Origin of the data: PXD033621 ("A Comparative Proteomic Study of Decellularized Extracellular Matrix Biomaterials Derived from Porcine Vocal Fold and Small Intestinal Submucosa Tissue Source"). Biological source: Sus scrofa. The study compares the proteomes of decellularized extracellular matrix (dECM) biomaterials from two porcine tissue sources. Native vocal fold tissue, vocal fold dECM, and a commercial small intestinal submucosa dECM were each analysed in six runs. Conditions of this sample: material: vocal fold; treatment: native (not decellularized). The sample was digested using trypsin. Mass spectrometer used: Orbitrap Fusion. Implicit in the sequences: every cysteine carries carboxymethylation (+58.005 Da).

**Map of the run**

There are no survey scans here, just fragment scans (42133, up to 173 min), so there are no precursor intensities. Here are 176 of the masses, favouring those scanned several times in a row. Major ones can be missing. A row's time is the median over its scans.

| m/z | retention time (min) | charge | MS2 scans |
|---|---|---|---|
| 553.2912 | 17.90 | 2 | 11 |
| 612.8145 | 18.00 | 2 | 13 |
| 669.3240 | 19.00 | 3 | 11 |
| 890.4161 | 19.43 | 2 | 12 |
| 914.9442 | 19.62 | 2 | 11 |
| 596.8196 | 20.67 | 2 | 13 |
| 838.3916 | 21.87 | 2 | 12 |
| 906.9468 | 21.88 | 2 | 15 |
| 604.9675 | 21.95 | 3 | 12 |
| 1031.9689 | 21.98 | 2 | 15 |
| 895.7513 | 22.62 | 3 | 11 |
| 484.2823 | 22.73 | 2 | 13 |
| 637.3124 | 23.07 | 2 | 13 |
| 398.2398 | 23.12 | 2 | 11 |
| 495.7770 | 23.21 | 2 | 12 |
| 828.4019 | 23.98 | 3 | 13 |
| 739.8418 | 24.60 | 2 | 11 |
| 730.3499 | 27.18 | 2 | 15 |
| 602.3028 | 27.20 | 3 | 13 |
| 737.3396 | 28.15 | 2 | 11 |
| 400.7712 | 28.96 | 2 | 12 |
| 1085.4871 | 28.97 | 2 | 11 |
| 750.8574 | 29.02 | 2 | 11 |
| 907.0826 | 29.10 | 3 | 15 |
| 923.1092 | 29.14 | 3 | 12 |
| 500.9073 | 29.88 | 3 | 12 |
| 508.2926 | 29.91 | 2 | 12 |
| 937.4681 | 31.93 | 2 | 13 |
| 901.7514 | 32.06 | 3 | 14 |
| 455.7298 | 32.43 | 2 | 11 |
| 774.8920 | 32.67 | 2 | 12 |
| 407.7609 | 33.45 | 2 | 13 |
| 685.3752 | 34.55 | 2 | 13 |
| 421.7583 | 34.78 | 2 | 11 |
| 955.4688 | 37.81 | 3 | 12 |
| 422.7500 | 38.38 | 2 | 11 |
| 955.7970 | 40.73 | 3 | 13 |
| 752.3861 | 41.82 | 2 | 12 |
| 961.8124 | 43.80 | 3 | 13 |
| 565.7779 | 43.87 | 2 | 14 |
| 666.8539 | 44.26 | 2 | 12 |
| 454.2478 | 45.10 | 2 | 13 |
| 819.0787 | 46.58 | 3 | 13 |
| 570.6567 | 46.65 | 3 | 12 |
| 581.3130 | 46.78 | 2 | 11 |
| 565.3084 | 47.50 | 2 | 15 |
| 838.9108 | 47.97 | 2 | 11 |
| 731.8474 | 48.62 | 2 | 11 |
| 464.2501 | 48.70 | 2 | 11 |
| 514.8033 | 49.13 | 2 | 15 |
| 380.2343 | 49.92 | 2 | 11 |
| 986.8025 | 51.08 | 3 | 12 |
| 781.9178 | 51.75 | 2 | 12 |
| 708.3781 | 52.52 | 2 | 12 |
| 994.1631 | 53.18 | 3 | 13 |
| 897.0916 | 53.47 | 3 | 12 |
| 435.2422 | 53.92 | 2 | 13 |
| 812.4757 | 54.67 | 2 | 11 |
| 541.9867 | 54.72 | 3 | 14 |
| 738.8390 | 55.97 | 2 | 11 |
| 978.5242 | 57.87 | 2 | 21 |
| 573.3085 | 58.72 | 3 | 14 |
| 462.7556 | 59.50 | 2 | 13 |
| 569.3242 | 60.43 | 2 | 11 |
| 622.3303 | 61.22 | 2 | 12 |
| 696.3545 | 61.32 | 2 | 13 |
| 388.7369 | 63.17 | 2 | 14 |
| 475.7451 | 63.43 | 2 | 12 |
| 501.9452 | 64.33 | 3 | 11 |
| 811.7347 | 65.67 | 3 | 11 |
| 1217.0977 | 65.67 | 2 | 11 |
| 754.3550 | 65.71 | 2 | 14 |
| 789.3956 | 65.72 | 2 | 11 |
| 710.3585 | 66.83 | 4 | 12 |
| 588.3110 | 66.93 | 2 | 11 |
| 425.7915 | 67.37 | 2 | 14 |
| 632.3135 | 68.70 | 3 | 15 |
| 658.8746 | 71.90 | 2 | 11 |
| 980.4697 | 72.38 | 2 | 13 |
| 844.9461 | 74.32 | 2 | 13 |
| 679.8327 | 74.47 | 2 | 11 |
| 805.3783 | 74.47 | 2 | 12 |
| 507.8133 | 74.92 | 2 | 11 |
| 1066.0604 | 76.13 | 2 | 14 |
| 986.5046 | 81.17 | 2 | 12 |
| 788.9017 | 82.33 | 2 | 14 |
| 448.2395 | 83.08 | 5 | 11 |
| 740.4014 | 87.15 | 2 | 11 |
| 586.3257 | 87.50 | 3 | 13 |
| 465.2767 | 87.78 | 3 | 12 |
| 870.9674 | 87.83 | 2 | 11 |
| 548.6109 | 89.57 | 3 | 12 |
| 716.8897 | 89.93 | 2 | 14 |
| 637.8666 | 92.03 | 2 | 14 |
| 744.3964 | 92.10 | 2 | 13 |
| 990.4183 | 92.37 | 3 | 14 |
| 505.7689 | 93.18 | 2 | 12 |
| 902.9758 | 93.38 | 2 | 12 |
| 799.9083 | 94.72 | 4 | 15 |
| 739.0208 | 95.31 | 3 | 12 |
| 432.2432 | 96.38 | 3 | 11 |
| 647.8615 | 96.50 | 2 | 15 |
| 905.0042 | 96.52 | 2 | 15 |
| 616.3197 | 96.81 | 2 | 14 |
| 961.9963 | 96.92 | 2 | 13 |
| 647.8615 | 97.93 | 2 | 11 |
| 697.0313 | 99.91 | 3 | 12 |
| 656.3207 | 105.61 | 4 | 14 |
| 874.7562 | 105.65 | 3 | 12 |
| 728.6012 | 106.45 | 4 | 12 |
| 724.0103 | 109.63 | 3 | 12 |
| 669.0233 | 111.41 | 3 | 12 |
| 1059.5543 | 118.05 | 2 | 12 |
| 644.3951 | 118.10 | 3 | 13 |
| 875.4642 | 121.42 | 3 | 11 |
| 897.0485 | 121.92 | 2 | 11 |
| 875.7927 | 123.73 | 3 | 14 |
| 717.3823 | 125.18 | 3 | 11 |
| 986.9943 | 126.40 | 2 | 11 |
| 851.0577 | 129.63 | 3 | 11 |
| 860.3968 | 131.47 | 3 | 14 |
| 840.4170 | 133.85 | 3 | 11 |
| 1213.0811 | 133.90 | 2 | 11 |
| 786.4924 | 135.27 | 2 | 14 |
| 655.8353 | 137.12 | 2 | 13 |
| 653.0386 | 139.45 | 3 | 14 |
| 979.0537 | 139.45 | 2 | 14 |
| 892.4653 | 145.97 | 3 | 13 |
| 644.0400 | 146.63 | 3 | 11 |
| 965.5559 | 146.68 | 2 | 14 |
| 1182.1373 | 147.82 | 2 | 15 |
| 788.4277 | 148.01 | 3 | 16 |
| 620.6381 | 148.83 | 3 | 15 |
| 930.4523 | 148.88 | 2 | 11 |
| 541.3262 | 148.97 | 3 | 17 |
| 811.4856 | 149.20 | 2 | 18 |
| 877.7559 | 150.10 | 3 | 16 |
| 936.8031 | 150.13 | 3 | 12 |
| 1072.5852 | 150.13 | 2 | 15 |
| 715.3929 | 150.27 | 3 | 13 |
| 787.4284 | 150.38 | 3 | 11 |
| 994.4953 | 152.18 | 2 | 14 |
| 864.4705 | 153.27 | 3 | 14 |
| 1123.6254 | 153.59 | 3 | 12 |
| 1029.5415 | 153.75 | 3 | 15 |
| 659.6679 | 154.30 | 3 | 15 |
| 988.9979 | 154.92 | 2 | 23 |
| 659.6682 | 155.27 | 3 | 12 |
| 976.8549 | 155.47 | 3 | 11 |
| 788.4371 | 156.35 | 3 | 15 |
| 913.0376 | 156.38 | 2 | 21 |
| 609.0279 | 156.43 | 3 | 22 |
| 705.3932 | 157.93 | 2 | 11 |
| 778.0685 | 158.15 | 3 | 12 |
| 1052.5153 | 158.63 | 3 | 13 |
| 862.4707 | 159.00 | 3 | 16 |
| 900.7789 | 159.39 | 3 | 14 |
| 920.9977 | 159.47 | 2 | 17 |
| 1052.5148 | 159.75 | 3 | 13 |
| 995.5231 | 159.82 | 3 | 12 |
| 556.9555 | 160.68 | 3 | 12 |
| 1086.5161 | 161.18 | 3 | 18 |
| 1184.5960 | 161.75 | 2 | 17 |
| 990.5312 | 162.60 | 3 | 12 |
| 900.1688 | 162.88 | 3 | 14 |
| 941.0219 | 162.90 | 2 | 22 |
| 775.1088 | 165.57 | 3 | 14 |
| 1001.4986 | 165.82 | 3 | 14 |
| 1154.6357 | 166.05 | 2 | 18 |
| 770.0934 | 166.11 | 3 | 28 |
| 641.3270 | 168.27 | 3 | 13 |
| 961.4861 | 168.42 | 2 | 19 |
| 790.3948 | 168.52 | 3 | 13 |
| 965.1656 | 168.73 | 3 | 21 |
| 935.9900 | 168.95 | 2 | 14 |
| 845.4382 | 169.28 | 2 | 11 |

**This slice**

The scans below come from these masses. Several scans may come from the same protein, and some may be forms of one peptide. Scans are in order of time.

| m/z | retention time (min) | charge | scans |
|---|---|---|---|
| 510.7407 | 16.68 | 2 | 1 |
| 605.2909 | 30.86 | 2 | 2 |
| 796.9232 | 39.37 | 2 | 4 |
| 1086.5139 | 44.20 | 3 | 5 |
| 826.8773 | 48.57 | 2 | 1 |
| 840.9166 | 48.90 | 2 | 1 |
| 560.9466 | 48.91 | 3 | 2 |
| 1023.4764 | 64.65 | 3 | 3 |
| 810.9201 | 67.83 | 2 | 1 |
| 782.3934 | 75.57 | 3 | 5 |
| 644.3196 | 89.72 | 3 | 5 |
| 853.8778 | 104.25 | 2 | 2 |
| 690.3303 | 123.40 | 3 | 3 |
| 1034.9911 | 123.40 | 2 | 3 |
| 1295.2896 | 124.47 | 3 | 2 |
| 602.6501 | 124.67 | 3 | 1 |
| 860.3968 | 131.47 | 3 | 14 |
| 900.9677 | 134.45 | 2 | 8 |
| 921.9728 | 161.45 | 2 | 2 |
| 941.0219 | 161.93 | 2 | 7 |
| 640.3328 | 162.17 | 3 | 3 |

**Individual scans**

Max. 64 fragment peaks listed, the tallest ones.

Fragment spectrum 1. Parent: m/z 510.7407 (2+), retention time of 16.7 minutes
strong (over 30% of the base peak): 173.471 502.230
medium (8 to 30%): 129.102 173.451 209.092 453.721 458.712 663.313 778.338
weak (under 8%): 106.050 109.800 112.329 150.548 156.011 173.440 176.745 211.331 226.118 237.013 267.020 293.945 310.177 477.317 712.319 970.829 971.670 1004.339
Proposed peptide: NKDSEHYK, probability 0.99
Explained peaks: 502.230: precursor-NH3++, 778.338: y6+, 129.102: y1-H2O+, 453.721: y7++, 663.313: y5+, 226.118: b2-NH3+, 310.177: y2+

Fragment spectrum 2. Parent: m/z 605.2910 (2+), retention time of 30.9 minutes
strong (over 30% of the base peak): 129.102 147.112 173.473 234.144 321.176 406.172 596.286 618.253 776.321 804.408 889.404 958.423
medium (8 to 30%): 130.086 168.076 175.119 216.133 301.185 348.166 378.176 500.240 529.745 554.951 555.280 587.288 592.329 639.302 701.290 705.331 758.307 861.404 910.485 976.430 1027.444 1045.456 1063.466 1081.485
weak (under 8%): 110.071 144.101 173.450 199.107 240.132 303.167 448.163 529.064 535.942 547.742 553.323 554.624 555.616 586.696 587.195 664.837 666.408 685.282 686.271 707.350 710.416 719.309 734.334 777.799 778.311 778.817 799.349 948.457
Proposed peptide: unknown

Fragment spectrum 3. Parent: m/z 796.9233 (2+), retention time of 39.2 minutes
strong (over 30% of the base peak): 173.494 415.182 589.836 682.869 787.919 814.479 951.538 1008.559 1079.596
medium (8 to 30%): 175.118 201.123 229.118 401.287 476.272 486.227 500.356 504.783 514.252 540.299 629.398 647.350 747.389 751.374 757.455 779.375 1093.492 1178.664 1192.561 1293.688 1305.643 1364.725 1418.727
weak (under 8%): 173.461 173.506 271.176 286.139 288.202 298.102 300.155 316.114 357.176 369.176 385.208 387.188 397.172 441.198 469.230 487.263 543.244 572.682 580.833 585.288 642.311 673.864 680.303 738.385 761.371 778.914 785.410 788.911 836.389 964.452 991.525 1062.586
Proposed peptide: VEADVAGHGQEVLIR, probability 0.99
Explained peaks: 1079.596: y10+, 1008.559: y9+, 814.479: y7+, 682.869: y13++, 951.538: y8+, 415.182: b4+, 589.836: y11++, 787.919: precursor-H2O++, 229.118: b2+, 779.375: b8+, 747.389: y14++, 540.299: y10++, 647.350: y12++, 175.118: y1+, 1178.664: y11+, 751.374: a8+, 476.272: y8++, 1364.725: y13+, 401.287: y3+, 500.356: y4+, 201.123: a2+, 504.783: y9++, 1293.688: y12+, 1093.492: b11+, 514.252: b5+, 1418.727: b14+, 757.455: y6+, 1305.643: b13+, 1192.561: b12+, 629.398: y5+, 585.288: b6+, 288.202: y2+, 300.155: b3+, 316.114: internal-EAD, 836.389: b9+, 397.172: b4-H2O+, 642.311: b7+, 286.139: internal-ADV, 964.452: b10+, 738.385: y14-H2O++, 357.176: internal-QEV, 673.864: y13-H2O++, 298.102: internal-EAD-H2O, 387.188: a4+, 580.833: y11-H2O++, 991.525: y9-NH3+, 271.176: y2-NH3+

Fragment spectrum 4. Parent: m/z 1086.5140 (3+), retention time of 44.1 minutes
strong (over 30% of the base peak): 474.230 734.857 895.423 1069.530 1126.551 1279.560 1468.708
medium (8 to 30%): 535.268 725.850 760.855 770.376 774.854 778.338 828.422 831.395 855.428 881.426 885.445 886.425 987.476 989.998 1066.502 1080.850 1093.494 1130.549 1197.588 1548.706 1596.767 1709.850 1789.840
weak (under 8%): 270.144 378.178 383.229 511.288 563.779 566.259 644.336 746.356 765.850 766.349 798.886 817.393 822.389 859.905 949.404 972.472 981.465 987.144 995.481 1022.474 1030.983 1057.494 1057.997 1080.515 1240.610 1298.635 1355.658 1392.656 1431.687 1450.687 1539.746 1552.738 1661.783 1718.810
Proposed peptide: MVDKMFGFLGTSGGLPGQEGQAPSGFEDLER, probability 0.60
Explained peaks: 1468.708: b29-H2O++, 1126.551: b10+, 1069.530: b9+, 1080.850: precursor-NH3+++, 1066.502: y21++, 535.268: b9++, 1392.656: y27++, 1080.515: precursor-H2O+++, 563.779: b10++, 1057.997: y21-NH3++, 972.472: y19++, 1057.494: y21-H2O++

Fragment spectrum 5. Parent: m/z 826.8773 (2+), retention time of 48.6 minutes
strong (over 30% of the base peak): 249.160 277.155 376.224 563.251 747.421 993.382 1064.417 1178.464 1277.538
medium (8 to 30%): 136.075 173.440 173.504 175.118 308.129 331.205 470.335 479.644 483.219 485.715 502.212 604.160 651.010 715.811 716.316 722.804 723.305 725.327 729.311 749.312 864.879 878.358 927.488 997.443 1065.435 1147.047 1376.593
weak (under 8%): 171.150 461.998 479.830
Proposed peptide: YLVVNADEGEPGTCK, probability 0.99
Explained peaks: 563.251: y5+, 277.155: b2+, 249.160: a2+, 1178.464: y11+, 1277.538: y12+, 376.224: b3+, 993.382: y9+, 1064.417: y10+, 749.312: y7+, 1376.593: y13+, 136.075: immonium Y, 878.358: y8+, 308.129: y2+

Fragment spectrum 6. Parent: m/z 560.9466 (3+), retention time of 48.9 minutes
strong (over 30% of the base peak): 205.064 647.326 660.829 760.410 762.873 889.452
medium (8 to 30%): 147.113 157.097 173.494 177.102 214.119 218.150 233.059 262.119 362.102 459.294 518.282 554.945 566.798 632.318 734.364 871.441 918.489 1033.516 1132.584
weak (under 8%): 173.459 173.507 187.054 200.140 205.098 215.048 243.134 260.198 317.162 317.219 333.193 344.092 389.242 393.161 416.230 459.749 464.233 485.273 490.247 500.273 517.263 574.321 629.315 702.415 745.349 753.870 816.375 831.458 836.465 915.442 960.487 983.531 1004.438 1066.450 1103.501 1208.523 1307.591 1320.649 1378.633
Proposed peptide: GVGFGMVDSEKDAAVAK, probability 0.99
Explained peaks: 762.873: y15++, 660.829: y13++, 1033.516: y10+, 734.364: y14++, 218.150: y2+, 177.102: internal-GF-CO, 566.798: y11++, 1132.584: y11+, 157.097: b2+, 262.119: internal-GFG, 918.489: y9+, 147.113: y1+, 554.945: precursor-H2O+++, 214.119: b3+, 632.318: y12++, 459.294: y5+, 574.321: y6+, 702.415: y7+, 517.263: y10++, 459.749: y9++, 393.161: internal-GFGM, 831.458: y8+, 317.219: y3+, 205.098: internal-GF, 753.870: y15-H2O++, 416.230: y8++, 1320.649: y13+, 200.140: y2-H2O+
Likely also present: CAELEEELK/2 at m/z 561.25, with 233.059: b2+, 260.198: y2+, 362.102: b3+, 389.242: y3+, 518.282: y4+, 647.326: y5+, 760.410: y6+, 889.452: y7+, 960.487: y8+

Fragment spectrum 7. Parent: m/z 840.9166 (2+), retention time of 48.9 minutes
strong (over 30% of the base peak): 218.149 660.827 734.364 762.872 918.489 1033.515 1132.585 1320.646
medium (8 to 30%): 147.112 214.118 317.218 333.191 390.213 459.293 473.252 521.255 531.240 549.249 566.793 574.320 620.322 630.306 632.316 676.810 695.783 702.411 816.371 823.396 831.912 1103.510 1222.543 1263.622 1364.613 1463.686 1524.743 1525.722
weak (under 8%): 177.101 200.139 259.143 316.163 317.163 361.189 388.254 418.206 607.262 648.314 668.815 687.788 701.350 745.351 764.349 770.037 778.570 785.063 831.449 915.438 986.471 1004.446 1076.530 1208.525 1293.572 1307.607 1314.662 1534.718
The same neutral mass as scan 6, at another charge and at about the same time. Recurring here: that scan's y10+, y11+, y11++, y12++, y13+, y13++, y14++ and y15++.
Proposed peptide: GVGFGMVDSEKDAAVAK, probability 0.99
Explained peaks: 762.872: y15++, 1033.515: y10+, 1132.585: y11+, 1320.646: y13+, 218.149: y2+, 918.489: y9+, 660.827: y13++, 734.364: y14++, 1364.613: b14+, 1463.686: b15+, 1263.622: y12+, 459.293: y5+, 333.191: a4+, 831.912: precursor-H2O++, 531.240: b6-H2O+, 214.118: b3+, 549.249: b6+, 147.112: y1+, 521.255: a6+, 317.218: y3+, 632.316: y12++, 630.306: b7-H2O+, 574.320: y6+, 702.411: y7+, 1222.543: b12+, 1524.743: y15+, 620.322: a7+, 566.793: y11++, 390.213: a5+, 648.314: b7+, 831.449: y8+, 1293.572: b13+, 388.254: y4+, 1534.718: b16+, 200.139: y2-H2O+, 418.206: b5+, 361.189: b4+

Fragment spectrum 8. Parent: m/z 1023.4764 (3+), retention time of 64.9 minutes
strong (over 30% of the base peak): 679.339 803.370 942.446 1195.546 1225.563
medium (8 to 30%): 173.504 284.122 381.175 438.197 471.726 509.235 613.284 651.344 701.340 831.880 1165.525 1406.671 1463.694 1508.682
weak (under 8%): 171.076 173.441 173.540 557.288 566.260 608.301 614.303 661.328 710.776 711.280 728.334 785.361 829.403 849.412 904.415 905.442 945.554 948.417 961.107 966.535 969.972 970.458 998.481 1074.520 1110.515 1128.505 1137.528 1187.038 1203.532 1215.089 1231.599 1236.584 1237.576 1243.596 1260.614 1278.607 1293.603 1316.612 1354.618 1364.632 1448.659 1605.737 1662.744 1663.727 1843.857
Proposed peptide: unassigned

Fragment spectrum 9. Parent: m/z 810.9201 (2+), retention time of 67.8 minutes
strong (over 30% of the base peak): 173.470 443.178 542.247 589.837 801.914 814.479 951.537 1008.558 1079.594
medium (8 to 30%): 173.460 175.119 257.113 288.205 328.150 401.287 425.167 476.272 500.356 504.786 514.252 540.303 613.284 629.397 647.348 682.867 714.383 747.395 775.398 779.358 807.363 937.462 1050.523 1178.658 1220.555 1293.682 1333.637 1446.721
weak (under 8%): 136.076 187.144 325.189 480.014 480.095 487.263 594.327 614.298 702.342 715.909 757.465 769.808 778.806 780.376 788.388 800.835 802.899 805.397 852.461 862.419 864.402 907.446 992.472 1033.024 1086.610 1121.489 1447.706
Against scan 3, this peptide measures about 27.99 Da heavier. The peaks in common include that scan's y10+, y10++, y11+, y11++, y12+, y12++, y13++ and y14++. Moved by the same mass: that scan's b2+ to 257.113, b3+ to 328.150, b4+ to 443.178, b5+ to 542.247, b6+ to 613.284.
Proposed peptide: (fo)-VEADVAGHGQEVLIR, probability 0.85
Explained peaks: 1008.558: y9+, 1079.594: y10+, 443.178: b4+, 814.479: y7+, 801.914: precursor-H2O++, 542.247: b5+, 589.837: y11++, 951.537: y8+, 540.303: y10++, 257.113: b2+, 682.867: y13++, 476.272: y8++, 175.119: y1+, 328.150: b3+, 807.363: b8+, 1178.658: y11+, 500.356: y4+, 1446.721: b14+, 1293.682: y12+, 747.395: y14++, 613.284: b6+, 504.786: y9++, 425.167: b4-H2O+, 647.348: y12++, 1220.555: b12+, 401.287: y3+, 1333.637: b13+, 288.205: y2+, 629.397: y5+, 514.252: a5+, 757.465: y6+, 1121.489: b11+

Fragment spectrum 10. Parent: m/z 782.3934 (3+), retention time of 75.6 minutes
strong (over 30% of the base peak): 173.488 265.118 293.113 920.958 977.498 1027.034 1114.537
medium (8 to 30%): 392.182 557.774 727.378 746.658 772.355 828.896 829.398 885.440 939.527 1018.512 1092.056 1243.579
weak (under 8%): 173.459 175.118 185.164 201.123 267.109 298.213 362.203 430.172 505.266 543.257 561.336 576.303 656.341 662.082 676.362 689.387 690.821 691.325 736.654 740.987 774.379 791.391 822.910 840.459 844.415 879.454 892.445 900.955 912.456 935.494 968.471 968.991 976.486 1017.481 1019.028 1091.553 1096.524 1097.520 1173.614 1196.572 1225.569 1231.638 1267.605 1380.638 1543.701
Proposed peptide: YEVLALLYHEPPEDDKASQK, probability 0.99
Explained peaks: 293.113: b2+, 1114.537: y10+, 1027.034: y18++, 265.118: a2+, 977.498: y17++, 920.958: y16++, 392.182: b3+, 885.440: y15++, 557.774: y10++, 1092.056: y19++ 13C, 829.398: y14++ 13C, 1243.579: y11+, 1018.512: y18-NH3++, 828.896: y14++, 772.355: y13++, 1091.553: y19++, 1017.481: y9+, 561.336: y5+, 1380.638: y12+, 691.325: y12++ 13C, 690.821: y12++, 676.362: y6+, 430.172: internal-YHE, 576.303: b5+, 1231.638: b10+, 543.257: internal-LYHE, 689.387: b6+, 1225.569: y11-H2O+, 1096.524: y10-H2O+, 1097.520: y10-NH3+, 968.991: y17-NH3++, 505.266: b4+, 791.391: y7+, 267.109: internal-HE, 1543.701: y13+, 362.203: y3+
Likely also present: VVVAGYTAALNCAVR/2 at m/z 782.91, with 175.118: y1+, 298.213: b3+, 976.486: y9+, 1196.572: y11+, 1267.605: y12+

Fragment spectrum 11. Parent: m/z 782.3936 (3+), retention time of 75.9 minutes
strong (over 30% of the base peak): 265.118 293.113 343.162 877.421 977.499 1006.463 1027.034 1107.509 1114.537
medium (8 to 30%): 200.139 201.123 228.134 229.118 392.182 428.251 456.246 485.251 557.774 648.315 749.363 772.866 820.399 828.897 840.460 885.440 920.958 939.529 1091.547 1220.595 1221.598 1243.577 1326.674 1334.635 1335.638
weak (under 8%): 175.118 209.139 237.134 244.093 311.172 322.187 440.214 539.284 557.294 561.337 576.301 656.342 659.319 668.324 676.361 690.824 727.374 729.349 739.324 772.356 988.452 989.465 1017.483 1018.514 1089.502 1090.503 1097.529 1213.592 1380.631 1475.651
The same precursor as scan 10 and at about the same time. Recurring here: scan 10's y12++, y13++, y14++, y15++, y16++, y17++, y18++ and y19++.
Proposed peptide: YEVLALLYHEPPEDDKASQK, probability 0.99
Explained peaks: 293.113: b2+, 1114.537: y10+, 1027.034: y18++, 265.118: a2+, 977.499: y17++, 920.958: y16++, 392.182: b3+, 885.440: y15++, 828.897: y14++, 1091.547: y19++, 557.774: y10++, 1243.577: y11+, 772.356: y13++, 1017.483: y9+, 1380.631: y12+, 690.824: y12++, 561.337: y5+, 1018.514: y18-NH3++, 676.361: y6+, 576.301: b5+

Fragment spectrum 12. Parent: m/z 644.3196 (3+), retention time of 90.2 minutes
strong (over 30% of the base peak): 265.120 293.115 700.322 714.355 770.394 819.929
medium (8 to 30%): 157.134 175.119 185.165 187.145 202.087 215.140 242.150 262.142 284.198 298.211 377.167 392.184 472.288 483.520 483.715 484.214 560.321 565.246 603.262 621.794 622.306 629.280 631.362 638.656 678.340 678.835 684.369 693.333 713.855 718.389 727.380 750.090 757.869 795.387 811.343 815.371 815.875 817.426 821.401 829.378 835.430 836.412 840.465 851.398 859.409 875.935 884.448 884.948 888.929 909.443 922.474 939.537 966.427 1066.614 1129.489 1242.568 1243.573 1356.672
Against scan 10, the neutral mass is about 414.22 Da lighter. The peaks in common include scan 10's b2+ and b3+. Moved by the same mass: scan 10's y6+ to 262.142 (y2+ here), y7+ to 377.167 (y3+ here), y9+ to 603.262 (y5+ here), y10+ to 700.322 (y6+ here), y12+ to 966.427 (y8+ here).
Proposed peptide: YEVLALLYHEPPEDDK, probability 0.99
Explained peaks: 265.120: a2+, 293.115: b2+, 700.322: y6+, 819.929: y14++, 770.394: y13++, 714.355: y12++ 13C, 966.427: y8+, 1129.489: y9+, 713.855: y12++, 262.142: y2+, 392.184: b3+, 884.948: y15++ 13C, 884.448: y15++, 1243.573: y10+ 13C, 811.343: y7-H2O+, 1242.568: y10+, 284.198: internal-VLA, 377.167: y3+, 875.935: y15-NH3++, 638.656: precursor-NH3+++, 678.340: y11++, 603.262: y5+, 565.246: y9++, 621.794: y10++, 483.715: y8++

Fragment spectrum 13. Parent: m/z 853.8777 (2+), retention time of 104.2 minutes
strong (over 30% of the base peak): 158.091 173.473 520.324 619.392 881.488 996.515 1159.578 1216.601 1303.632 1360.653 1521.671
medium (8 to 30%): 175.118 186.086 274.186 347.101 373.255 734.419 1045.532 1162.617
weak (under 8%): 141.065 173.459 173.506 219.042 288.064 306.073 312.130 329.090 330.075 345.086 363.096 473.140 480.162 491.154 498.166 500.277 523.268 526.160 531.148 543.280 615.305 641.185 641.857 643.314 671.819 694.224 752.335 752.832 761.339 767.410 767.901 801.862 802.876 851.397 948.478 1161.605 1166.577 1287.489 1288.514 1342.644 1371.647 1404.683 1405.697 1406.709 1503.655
Proposed peptide: NACGSGYDFDVFVVR, probability 0.99
Explained peaks: 996.515: y8+, 1216.601: y10+, 1360.653: y12+, 881.488: y7+, 1159.578: y9+, 1303.632: y11+, 1521.671: y13+, 520.324: y4+, 619.392: y5+, 158.091: a2+, 734.419: y6+, 347.101: b3+, 186.086: b2+, 373.255: y3+, 274.186: y2+, 175.118: y1+, 288.064: internal-CGS-H2O, 761.339: y13++, 491.154: b5+, 752.832: y13-H2O++ 13C, 330.075: b3-NH3+, 306.073: internal-CGS, 752.335: y13-H2O++, 1342.644: y12-H2O+, 219.042: internal-CG, 1503.655: y13-H2O+, 531.148: b6-NH3+, 329.090: b3-H2O+, 473.140: b5-H2O+, 643.314: y11-H2O++, 363.096: internal-CGSG, 671.819: y12-H2O++

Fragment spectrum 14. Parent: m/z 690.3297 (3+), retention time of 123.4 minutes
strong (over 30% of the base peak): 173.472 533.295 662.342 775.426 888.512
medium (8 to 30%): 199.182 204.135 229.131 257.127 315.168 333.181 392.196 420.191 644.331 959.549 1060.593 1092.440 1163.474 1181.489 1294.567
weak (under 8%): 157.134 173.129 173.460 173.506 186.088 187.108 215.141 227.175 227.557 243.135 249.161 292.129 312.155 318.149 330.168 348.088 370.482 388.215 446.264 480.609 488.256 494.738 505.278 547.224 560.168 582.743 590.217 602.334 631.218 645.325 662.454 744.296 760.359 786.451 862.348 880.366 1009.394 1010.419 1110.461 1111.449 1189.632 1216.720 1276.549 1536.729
Proposed peptide: GAGAYICGEETALIESIEGK, probability 0.99
Explained peaks: 775.426: y7+, 662.342: y6+, 888.512: y8+, 533.295: y5+, 1181.489: b12+, 204.135: y2+, 959.549: y9+, 1092.440: b11-H2O+, 333.181: y3+, 1163.474: b12-H2O+, 1294.567: b13+, 420.191: b5+, 644.331: y6-H2O+, 1060.593: y10+, 315.168: y3-H2O+, 229.131: a4+, 199.182: internal-LI-CO, 392.196: a5+, 257.127: b4+, 1009.394: b10+, 446.264: y4+, 1110.461: b11+, 1189.632: y11+, 243.135: internal-IE, 1276.549: b13-H2O+, 186.088: b3+, 1536.729: y14+, 388.215: y7++, 312.155: internal-IES-H2O, 880.366: b9+, 645.325: y6-NH3+, 862.348: b9-H2O+, 348.088: internal-CGE, 760.359: y14-NH3++, 187.108: y2-NH3+, 292.129: internal-GAY, 227.175: internal-LI, 330.168: internal-IES, 215.141: internal-IE-CO

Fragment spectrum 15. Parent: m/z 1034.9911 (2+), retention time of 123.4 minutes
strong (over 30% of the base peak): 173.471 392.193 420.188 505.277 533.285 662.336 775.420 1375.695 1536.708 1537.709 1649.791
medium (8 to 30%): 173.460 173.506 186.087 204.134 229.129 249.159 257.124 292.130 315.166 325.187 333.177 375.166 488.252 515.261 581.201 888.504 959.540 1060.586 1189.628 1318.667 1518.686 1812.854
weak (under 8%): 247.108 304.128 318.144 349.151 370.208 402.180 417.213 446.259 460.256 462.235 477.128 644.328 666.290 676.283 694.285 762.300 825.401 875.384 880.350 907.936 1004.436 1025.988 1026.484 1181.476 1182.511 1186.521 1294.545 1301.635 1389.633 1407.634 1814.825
The same neutral mass as scan 14, in a different charge state and at about the same time. Recurring here: scan 14's y3+, y4+, y6+, y7+, y8+, y9+, y10+ and y11+.
Proposed peptide: GAGAYICGEETALIESIEGK, probability 0.99
Explained peaks: 420.188: b5+, 1375.695: y13+, 392.193: a5+, 662.336: y6+, 775.420: y7+, 1649.791: y15+, 1060.586: y10+, 1189.628: y11+, 257.124: b4+, 888.504: y8+, 959.540: y9+, 333.177: y3+, 229.129: a4+, 204.134: y2+, 515.261: b6-H2O+, 292.130: internal-GAY, 186.087: b3+, 1318.667: y12+, 1518.686: b15-H2O+, 1812.854: y16+, 315.166: y3-H2O+, 446.259: y4+, 1026.484: precursor-NH3++, 666.290: a7+, 694.285: b7+, 1181.476: b12+, 1389.633: b14-H2O+, 1301.635: y12-NH3+, 477.128: internal-CGEE, 644.328: y6-H2O+, 402.180: b5-H2O+, 1025.988: precursor-H2O++, 880.350: b9+, 1407.634: b14+, 825.401: y15++

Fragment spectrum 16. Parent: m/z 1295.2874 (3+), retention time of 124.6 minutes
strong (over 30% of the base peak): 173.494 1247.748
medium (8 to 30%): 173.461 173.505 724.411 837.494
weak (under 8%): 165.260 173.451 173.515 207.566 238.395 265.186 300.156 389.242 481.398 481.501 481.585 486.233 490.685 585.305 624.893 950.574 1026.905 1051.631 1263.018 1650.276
Proposed peptide: AEVWVPLSQDHQEEDDEEEEELPVTIIPNPLAGR, probability 0.60
Explained peaks: 1247.748: y12+, 724.411: y7+, 837.494: y8+, 1051.631: y10+, 950.574: y9+, 486.233: b4+, 585.305: b5+, 1650.276: y29++, 300.156: b3+

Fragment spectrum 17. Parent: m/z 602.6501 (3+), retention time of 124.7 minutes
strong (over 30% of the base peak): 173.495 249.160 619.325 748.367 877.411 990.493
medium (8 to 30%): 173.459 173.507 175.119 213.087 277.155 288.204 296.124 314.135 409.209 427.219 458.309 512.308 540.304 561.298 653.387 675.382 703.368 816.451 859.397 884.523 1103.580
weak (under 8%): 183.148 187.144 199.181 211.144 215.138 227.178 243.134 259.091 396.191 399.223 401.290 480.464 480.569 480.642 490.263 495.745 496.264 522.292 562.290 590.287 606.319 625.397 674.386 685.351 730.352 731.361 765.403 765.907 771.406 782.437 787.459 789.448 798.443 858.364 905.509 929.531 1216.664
Proposed peptide: YLPDTLLLEECGLLR, probability 0.99
Explained peaks: 877.411: y7+, 748.367: y6+, 249.160: a2+, 990.493: y8+, 619.325: y5+, 458.309: y4+, 540.304: internal-PDTLL, 703.368: b6+, 314.135: internal-PDT, 816.451: b7+, 1103.580: y9+, 427.219: internal-LPDT, 277.155: b2+, 653.387: internal-PDTLLL, 859.397: y7-H2O+, 175.119: y1+, 288.204: y2+, 296.124: internal-PDT-H2O, 213.087: internal-PD, 187.144: internal-TL-CO, 215.138: internal-TL, 685.351: b6-H2O+, 183.148: internal-LP-CO, 243.134: internal-LE, 730.352: y6-H2O+, 562.290: a5+, 590.287: b5+, 929.531: b8+, 798.443: b7-H2O+, 765.907: y13++ 13C, 199.181: internal-LL-CO, 401.290: y3+, 227.178: internal-LL, 765.403: y13++, 1216.664: y10+, 211.144: internal-LP, 259.091: internal-EE

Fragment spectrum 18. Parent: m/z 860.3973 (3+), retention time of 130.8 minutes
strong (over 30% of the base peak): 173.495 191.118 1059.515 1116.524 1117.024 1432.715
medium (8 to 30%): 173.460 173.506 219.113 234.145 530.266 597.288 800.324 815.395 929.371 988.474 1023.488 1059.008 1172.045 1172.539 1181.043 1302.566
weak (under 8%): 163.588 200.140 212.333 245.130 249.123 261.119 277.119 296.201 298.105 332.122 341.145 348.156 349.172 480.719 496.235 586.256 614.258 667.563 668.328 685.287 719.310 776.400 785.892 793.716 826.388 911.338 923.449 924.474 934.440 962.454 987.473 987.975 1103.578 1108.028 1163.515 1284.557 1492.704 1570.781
Proposed peptide: AFEDAAEEFHPYIPFFATFDSK, probability 0.99
Explained peaks: 191.118: a2+, 1059.515: y9+, 1117.024: y19++ 13C, 1432.715: y12+, 1116.524: y19++, 219.113: b2+, 1023.488: y17++, 1172.539: y20-NH3++, 1181.043: y20++, 1059.008: y18++, 234.145: y2+, 988.474: y16++ 13C, 815.395: y7+, 1172.045: y20-H2O++, 597.288: y5+, 530.266: y9++, 987.975: y16++, 249.123: internal-TF, 962.454: y8+, 923.449: y15++, 277.119: internal-FE, 668.328: y6+, 496.235: y4+, 348.156: b3+, 349.172: y3+, 245.130: internal-PF

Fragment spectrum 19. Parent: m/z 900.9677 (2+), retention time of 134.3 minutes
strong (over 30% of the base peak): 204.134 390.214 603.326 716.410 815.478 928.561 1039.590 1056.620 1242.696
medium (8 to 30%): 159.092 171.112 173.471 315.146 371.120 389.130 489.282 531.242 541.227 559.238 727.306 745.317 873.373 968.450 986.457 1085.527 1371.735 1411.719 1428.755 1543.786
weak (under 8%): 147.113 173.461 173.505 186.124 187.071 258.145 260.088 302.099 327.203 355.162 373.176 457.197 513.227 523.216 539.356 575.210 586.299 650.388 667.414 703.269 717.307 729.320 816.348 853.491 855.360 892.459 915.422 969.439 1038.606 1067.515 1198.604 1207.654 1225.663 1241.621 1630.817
Proposed peptide: GLSDGEWQLVLNVWGK, probability 0.99
Explained peaks: 716.410: y6+, 1242.696: y10+, 928.561: y8+, 390.214: y3+, 815.478: y7+, 1056.620: y9+, 603.326: y5+, 204.134: y2+, 1039.590: y9-NH3+, 489.282: y4+, 1428.755: y12+, 541.227: b6-H2O+, 986.457: b9+, 559.238: b6+, 745.317: b7+, 531.242: a6+, 873.373: b8+, 159.092: immonium W, 1085.527: b10+, 1371.735: y11+, 389.130: internal-SDGE, 1411.719: b13+, 171.112: b2+, 315.146: internal-WQ, 727.306: b7-H2O+, 1543.786: y13+, 968.450: b9-H2O+, 855.360: b8-H2O+, 186.124: y2-H2O+, 373.176: b4+, 1225.663: y10-NH3+, 892.459: precursor-NH3++, 1067.515: b10-H2O+, 258.145: b3+, 1630.817: y14+, 586.299: y5-NH3+, 327.203: internal-VLN, 355.162: b4-H2O+, 187.071: internal-GE, 969.439: b9-NH3+, 147.113: y1+, 260.088: internal-SDG, 302.099: internal-DGE, 1198.604: b11+

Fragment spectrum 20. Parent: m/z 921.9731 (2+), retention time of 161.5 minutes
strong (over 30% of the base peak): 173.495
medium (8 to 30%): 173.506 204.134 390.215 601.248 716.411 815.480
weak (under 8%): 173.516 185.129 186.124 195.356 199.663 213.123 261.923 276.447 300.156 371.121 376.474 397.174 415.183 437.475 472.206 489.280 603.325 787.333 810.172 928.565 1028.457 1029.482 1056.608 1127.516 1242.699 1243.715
Against scan 19, this peptide measures about 42.01 Da heavier. Shared peaks include scan 19's y3+, y4+, y5+, y6+, y7+, y8+, y9+ and y10+. Shifted by that mass: that scan's b2+ to 213.123, b3+ to 300.156, b4+ to 415.183, b6+ to 601.248, b7+ to 787.333.
Proposed peptide: (ac)-GLSDGEWQLVLNVWGK, probability 0.99
Explained peaks: 390.215: y3+, 716.411: y6+, 601.248: b6+, 204.134: y2+, 815.480: y7+, 603.325: y5+, 787.333: b7+, 1056.608: y9+, 928.565: y8+, 472.206: b5+, 1028.457: b9+, 1242.699: y10+, 213.123: b2+, 415.183: b4+, 489.280: y4+, 397.174: b4-H2O+, 300.156: b3+, 185.129: a2+, 186.124: y2-H2O+

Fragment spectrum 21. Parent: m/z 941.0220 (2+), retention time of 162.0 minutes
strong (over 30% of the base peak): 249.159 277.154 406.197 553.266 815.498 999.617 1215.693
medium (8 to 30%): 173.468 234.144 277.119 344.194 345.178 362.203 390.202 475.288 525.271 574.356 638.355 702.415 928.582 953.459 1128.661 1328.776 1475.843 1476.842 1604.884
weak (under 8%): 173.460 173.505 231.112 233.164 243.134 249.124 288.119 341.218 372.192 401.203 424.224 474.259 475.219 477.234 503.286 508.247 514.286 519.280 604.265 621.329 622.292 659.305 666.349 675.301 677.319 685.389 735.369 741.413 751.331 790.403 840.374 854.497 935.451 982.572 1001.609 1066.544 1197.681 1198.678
Proposed peptide: YLEFISEAIIQVLQSK, probability 0.99
Explained peaks: 1215.693: y11+, 406.197: b3+, 249.159: a2+, 815.498: y7+, 999.617: y9+, 277.154: b2+, 553.266: b4+, 1328.776: y12+, 928.582: y8+, 475.288: y4+, 702.415: y6+, 1128.661: y10+, 574.356: y5+, 1476.842: y13+ 13C, 1475.843: y13+, 390.202: internal-LEF, 362.203: y3+, 525.271: a4+, 234.144: y2+, 277.119: internal-EF, 638.355: a5+, 345.178: y3-NH3+, 1604.884: y14+, 344.194: y3-H2O+, 953.459: b8+, 685.389: y6-NH3+, 666.349: b5+, 243.134: internal-LE, 1066.544: b9+, 1198.678: y11-H2O+ 13C, 1197.681: y11-H2O+, 503.286: internal-LEFI, 401.203: internal-ISEA, 249.124: internal-EF-CO, 372.192: internal-LEF-H2O, 341.218: internal-IQV, 288.119: internal-SEA, 935.451: b8-H2O+, 477.234: internal-EFIS, 735.369: b6-H2O+

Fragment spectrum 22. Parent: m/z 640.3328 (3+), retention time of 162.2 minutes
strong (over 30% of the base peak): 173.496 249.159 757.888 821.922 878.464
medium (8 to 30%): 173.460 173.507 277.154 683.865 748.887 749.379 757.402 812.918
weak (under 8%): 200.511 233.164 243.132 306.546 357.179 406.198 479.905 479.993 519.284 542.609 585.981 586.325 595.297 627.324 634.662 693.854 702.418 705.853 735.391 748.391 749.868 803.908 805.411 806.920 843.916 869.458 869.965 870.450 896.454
Proposed peptide: no confident match

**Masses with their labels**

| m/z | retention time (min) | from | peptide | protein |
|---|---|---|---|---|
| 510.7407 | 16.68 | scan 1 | NKDSEHYK | CASQ1 |
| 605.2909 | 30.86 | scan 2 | unknown | - |
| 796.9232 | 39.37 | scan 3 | VEADVAGHGQEVLIR | MB |
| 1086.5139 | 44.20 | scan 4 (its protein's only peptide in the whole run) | MVDKMFGFLGTSGGLPGQEGQAPSGFEDLER (uncertain) | Unconventional myosin-VIIa (A0A8D1MDH3), if the peptide is right (rests on one peptide) |
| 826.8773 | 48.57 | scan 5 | YLVVNADEGEPGTCK | NDUFV1 |
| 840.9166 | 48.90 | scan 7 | GVGFGMVDSEKDAAVAK | CASQ1 |
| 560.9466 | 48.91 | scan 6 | GVGFGMVDSEKDAAVAK | CASQ1 |
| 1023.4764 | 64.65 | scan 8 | unknown | - |
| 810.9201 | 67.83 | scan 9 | (fo)-VEADVAGHGQEVLIR | MB |
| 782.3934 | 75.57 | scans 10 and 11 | YEVLALLYHEPPEDDKASQK | CASQ1 |
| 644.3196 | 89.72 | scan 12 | YEVLALLYHEPPEDDK | CASQ1 |
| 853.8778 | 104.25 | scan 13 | NACGSGYDFDVFVVR | NDUFV1 |
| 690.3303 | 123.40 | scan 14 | GAGAYICGEETALIESIEGK | NDUFV1 |
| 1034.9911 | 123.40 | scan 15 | GAGAYICGEETALIESIEGK | NDUFV1 |
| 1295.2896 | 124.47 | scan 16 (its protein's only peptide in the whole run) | AEVWVPLSQDHQEEDDEEEEELPVTIIPNPLAGR (uncertain) | Sarcoplasmic reticulum histidine-rich calcium-binding protein (A0A481BEI0), if the peptide is right (rests on one peptide) |
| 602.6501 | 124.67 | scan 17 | YLPDTLLLEECGLLR | Catechol O-methyltransferase (A0A8D1T9I2) |
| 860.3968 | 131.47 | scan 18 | AFEDAAEEFHPYIPFFATFDSK | CASQ1 |
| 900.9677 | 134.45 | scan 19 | GLSDGEWQLVLNVWGK | MB |
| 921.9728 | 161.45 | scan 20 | (ac)-GLSDGEWQLVLNVWGK | MB |
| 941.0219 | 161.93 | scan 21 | YLEFISEAIIQVLQSK | MB |
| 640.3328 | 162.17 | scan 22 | unknown | - |

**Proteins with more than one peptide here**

- Scans 1, 6, 7, 10, 11, 12 and 18: 5 peptides of Calsequestrin (CASQ1, A0A8D0QQ55). These scans cover residues 64-83, 103-119 and 188-217 of its 463 residues.
- Scans 3, 9, 19, 20 and 21: 3 peptides of Myoglobin (MB, P02189). These scans cover residues 2-32 and 104-119 of its 154 residues.
- Scans 5, 13, 14 and 15: 3 peptides of NADH dehydrogenase [ubiquinone] flavoprotein 1, mitochondrial (NDUFV1, A0A8D1GLK1). These scans cover residues 112-126 and 185-219 of its 464 residues.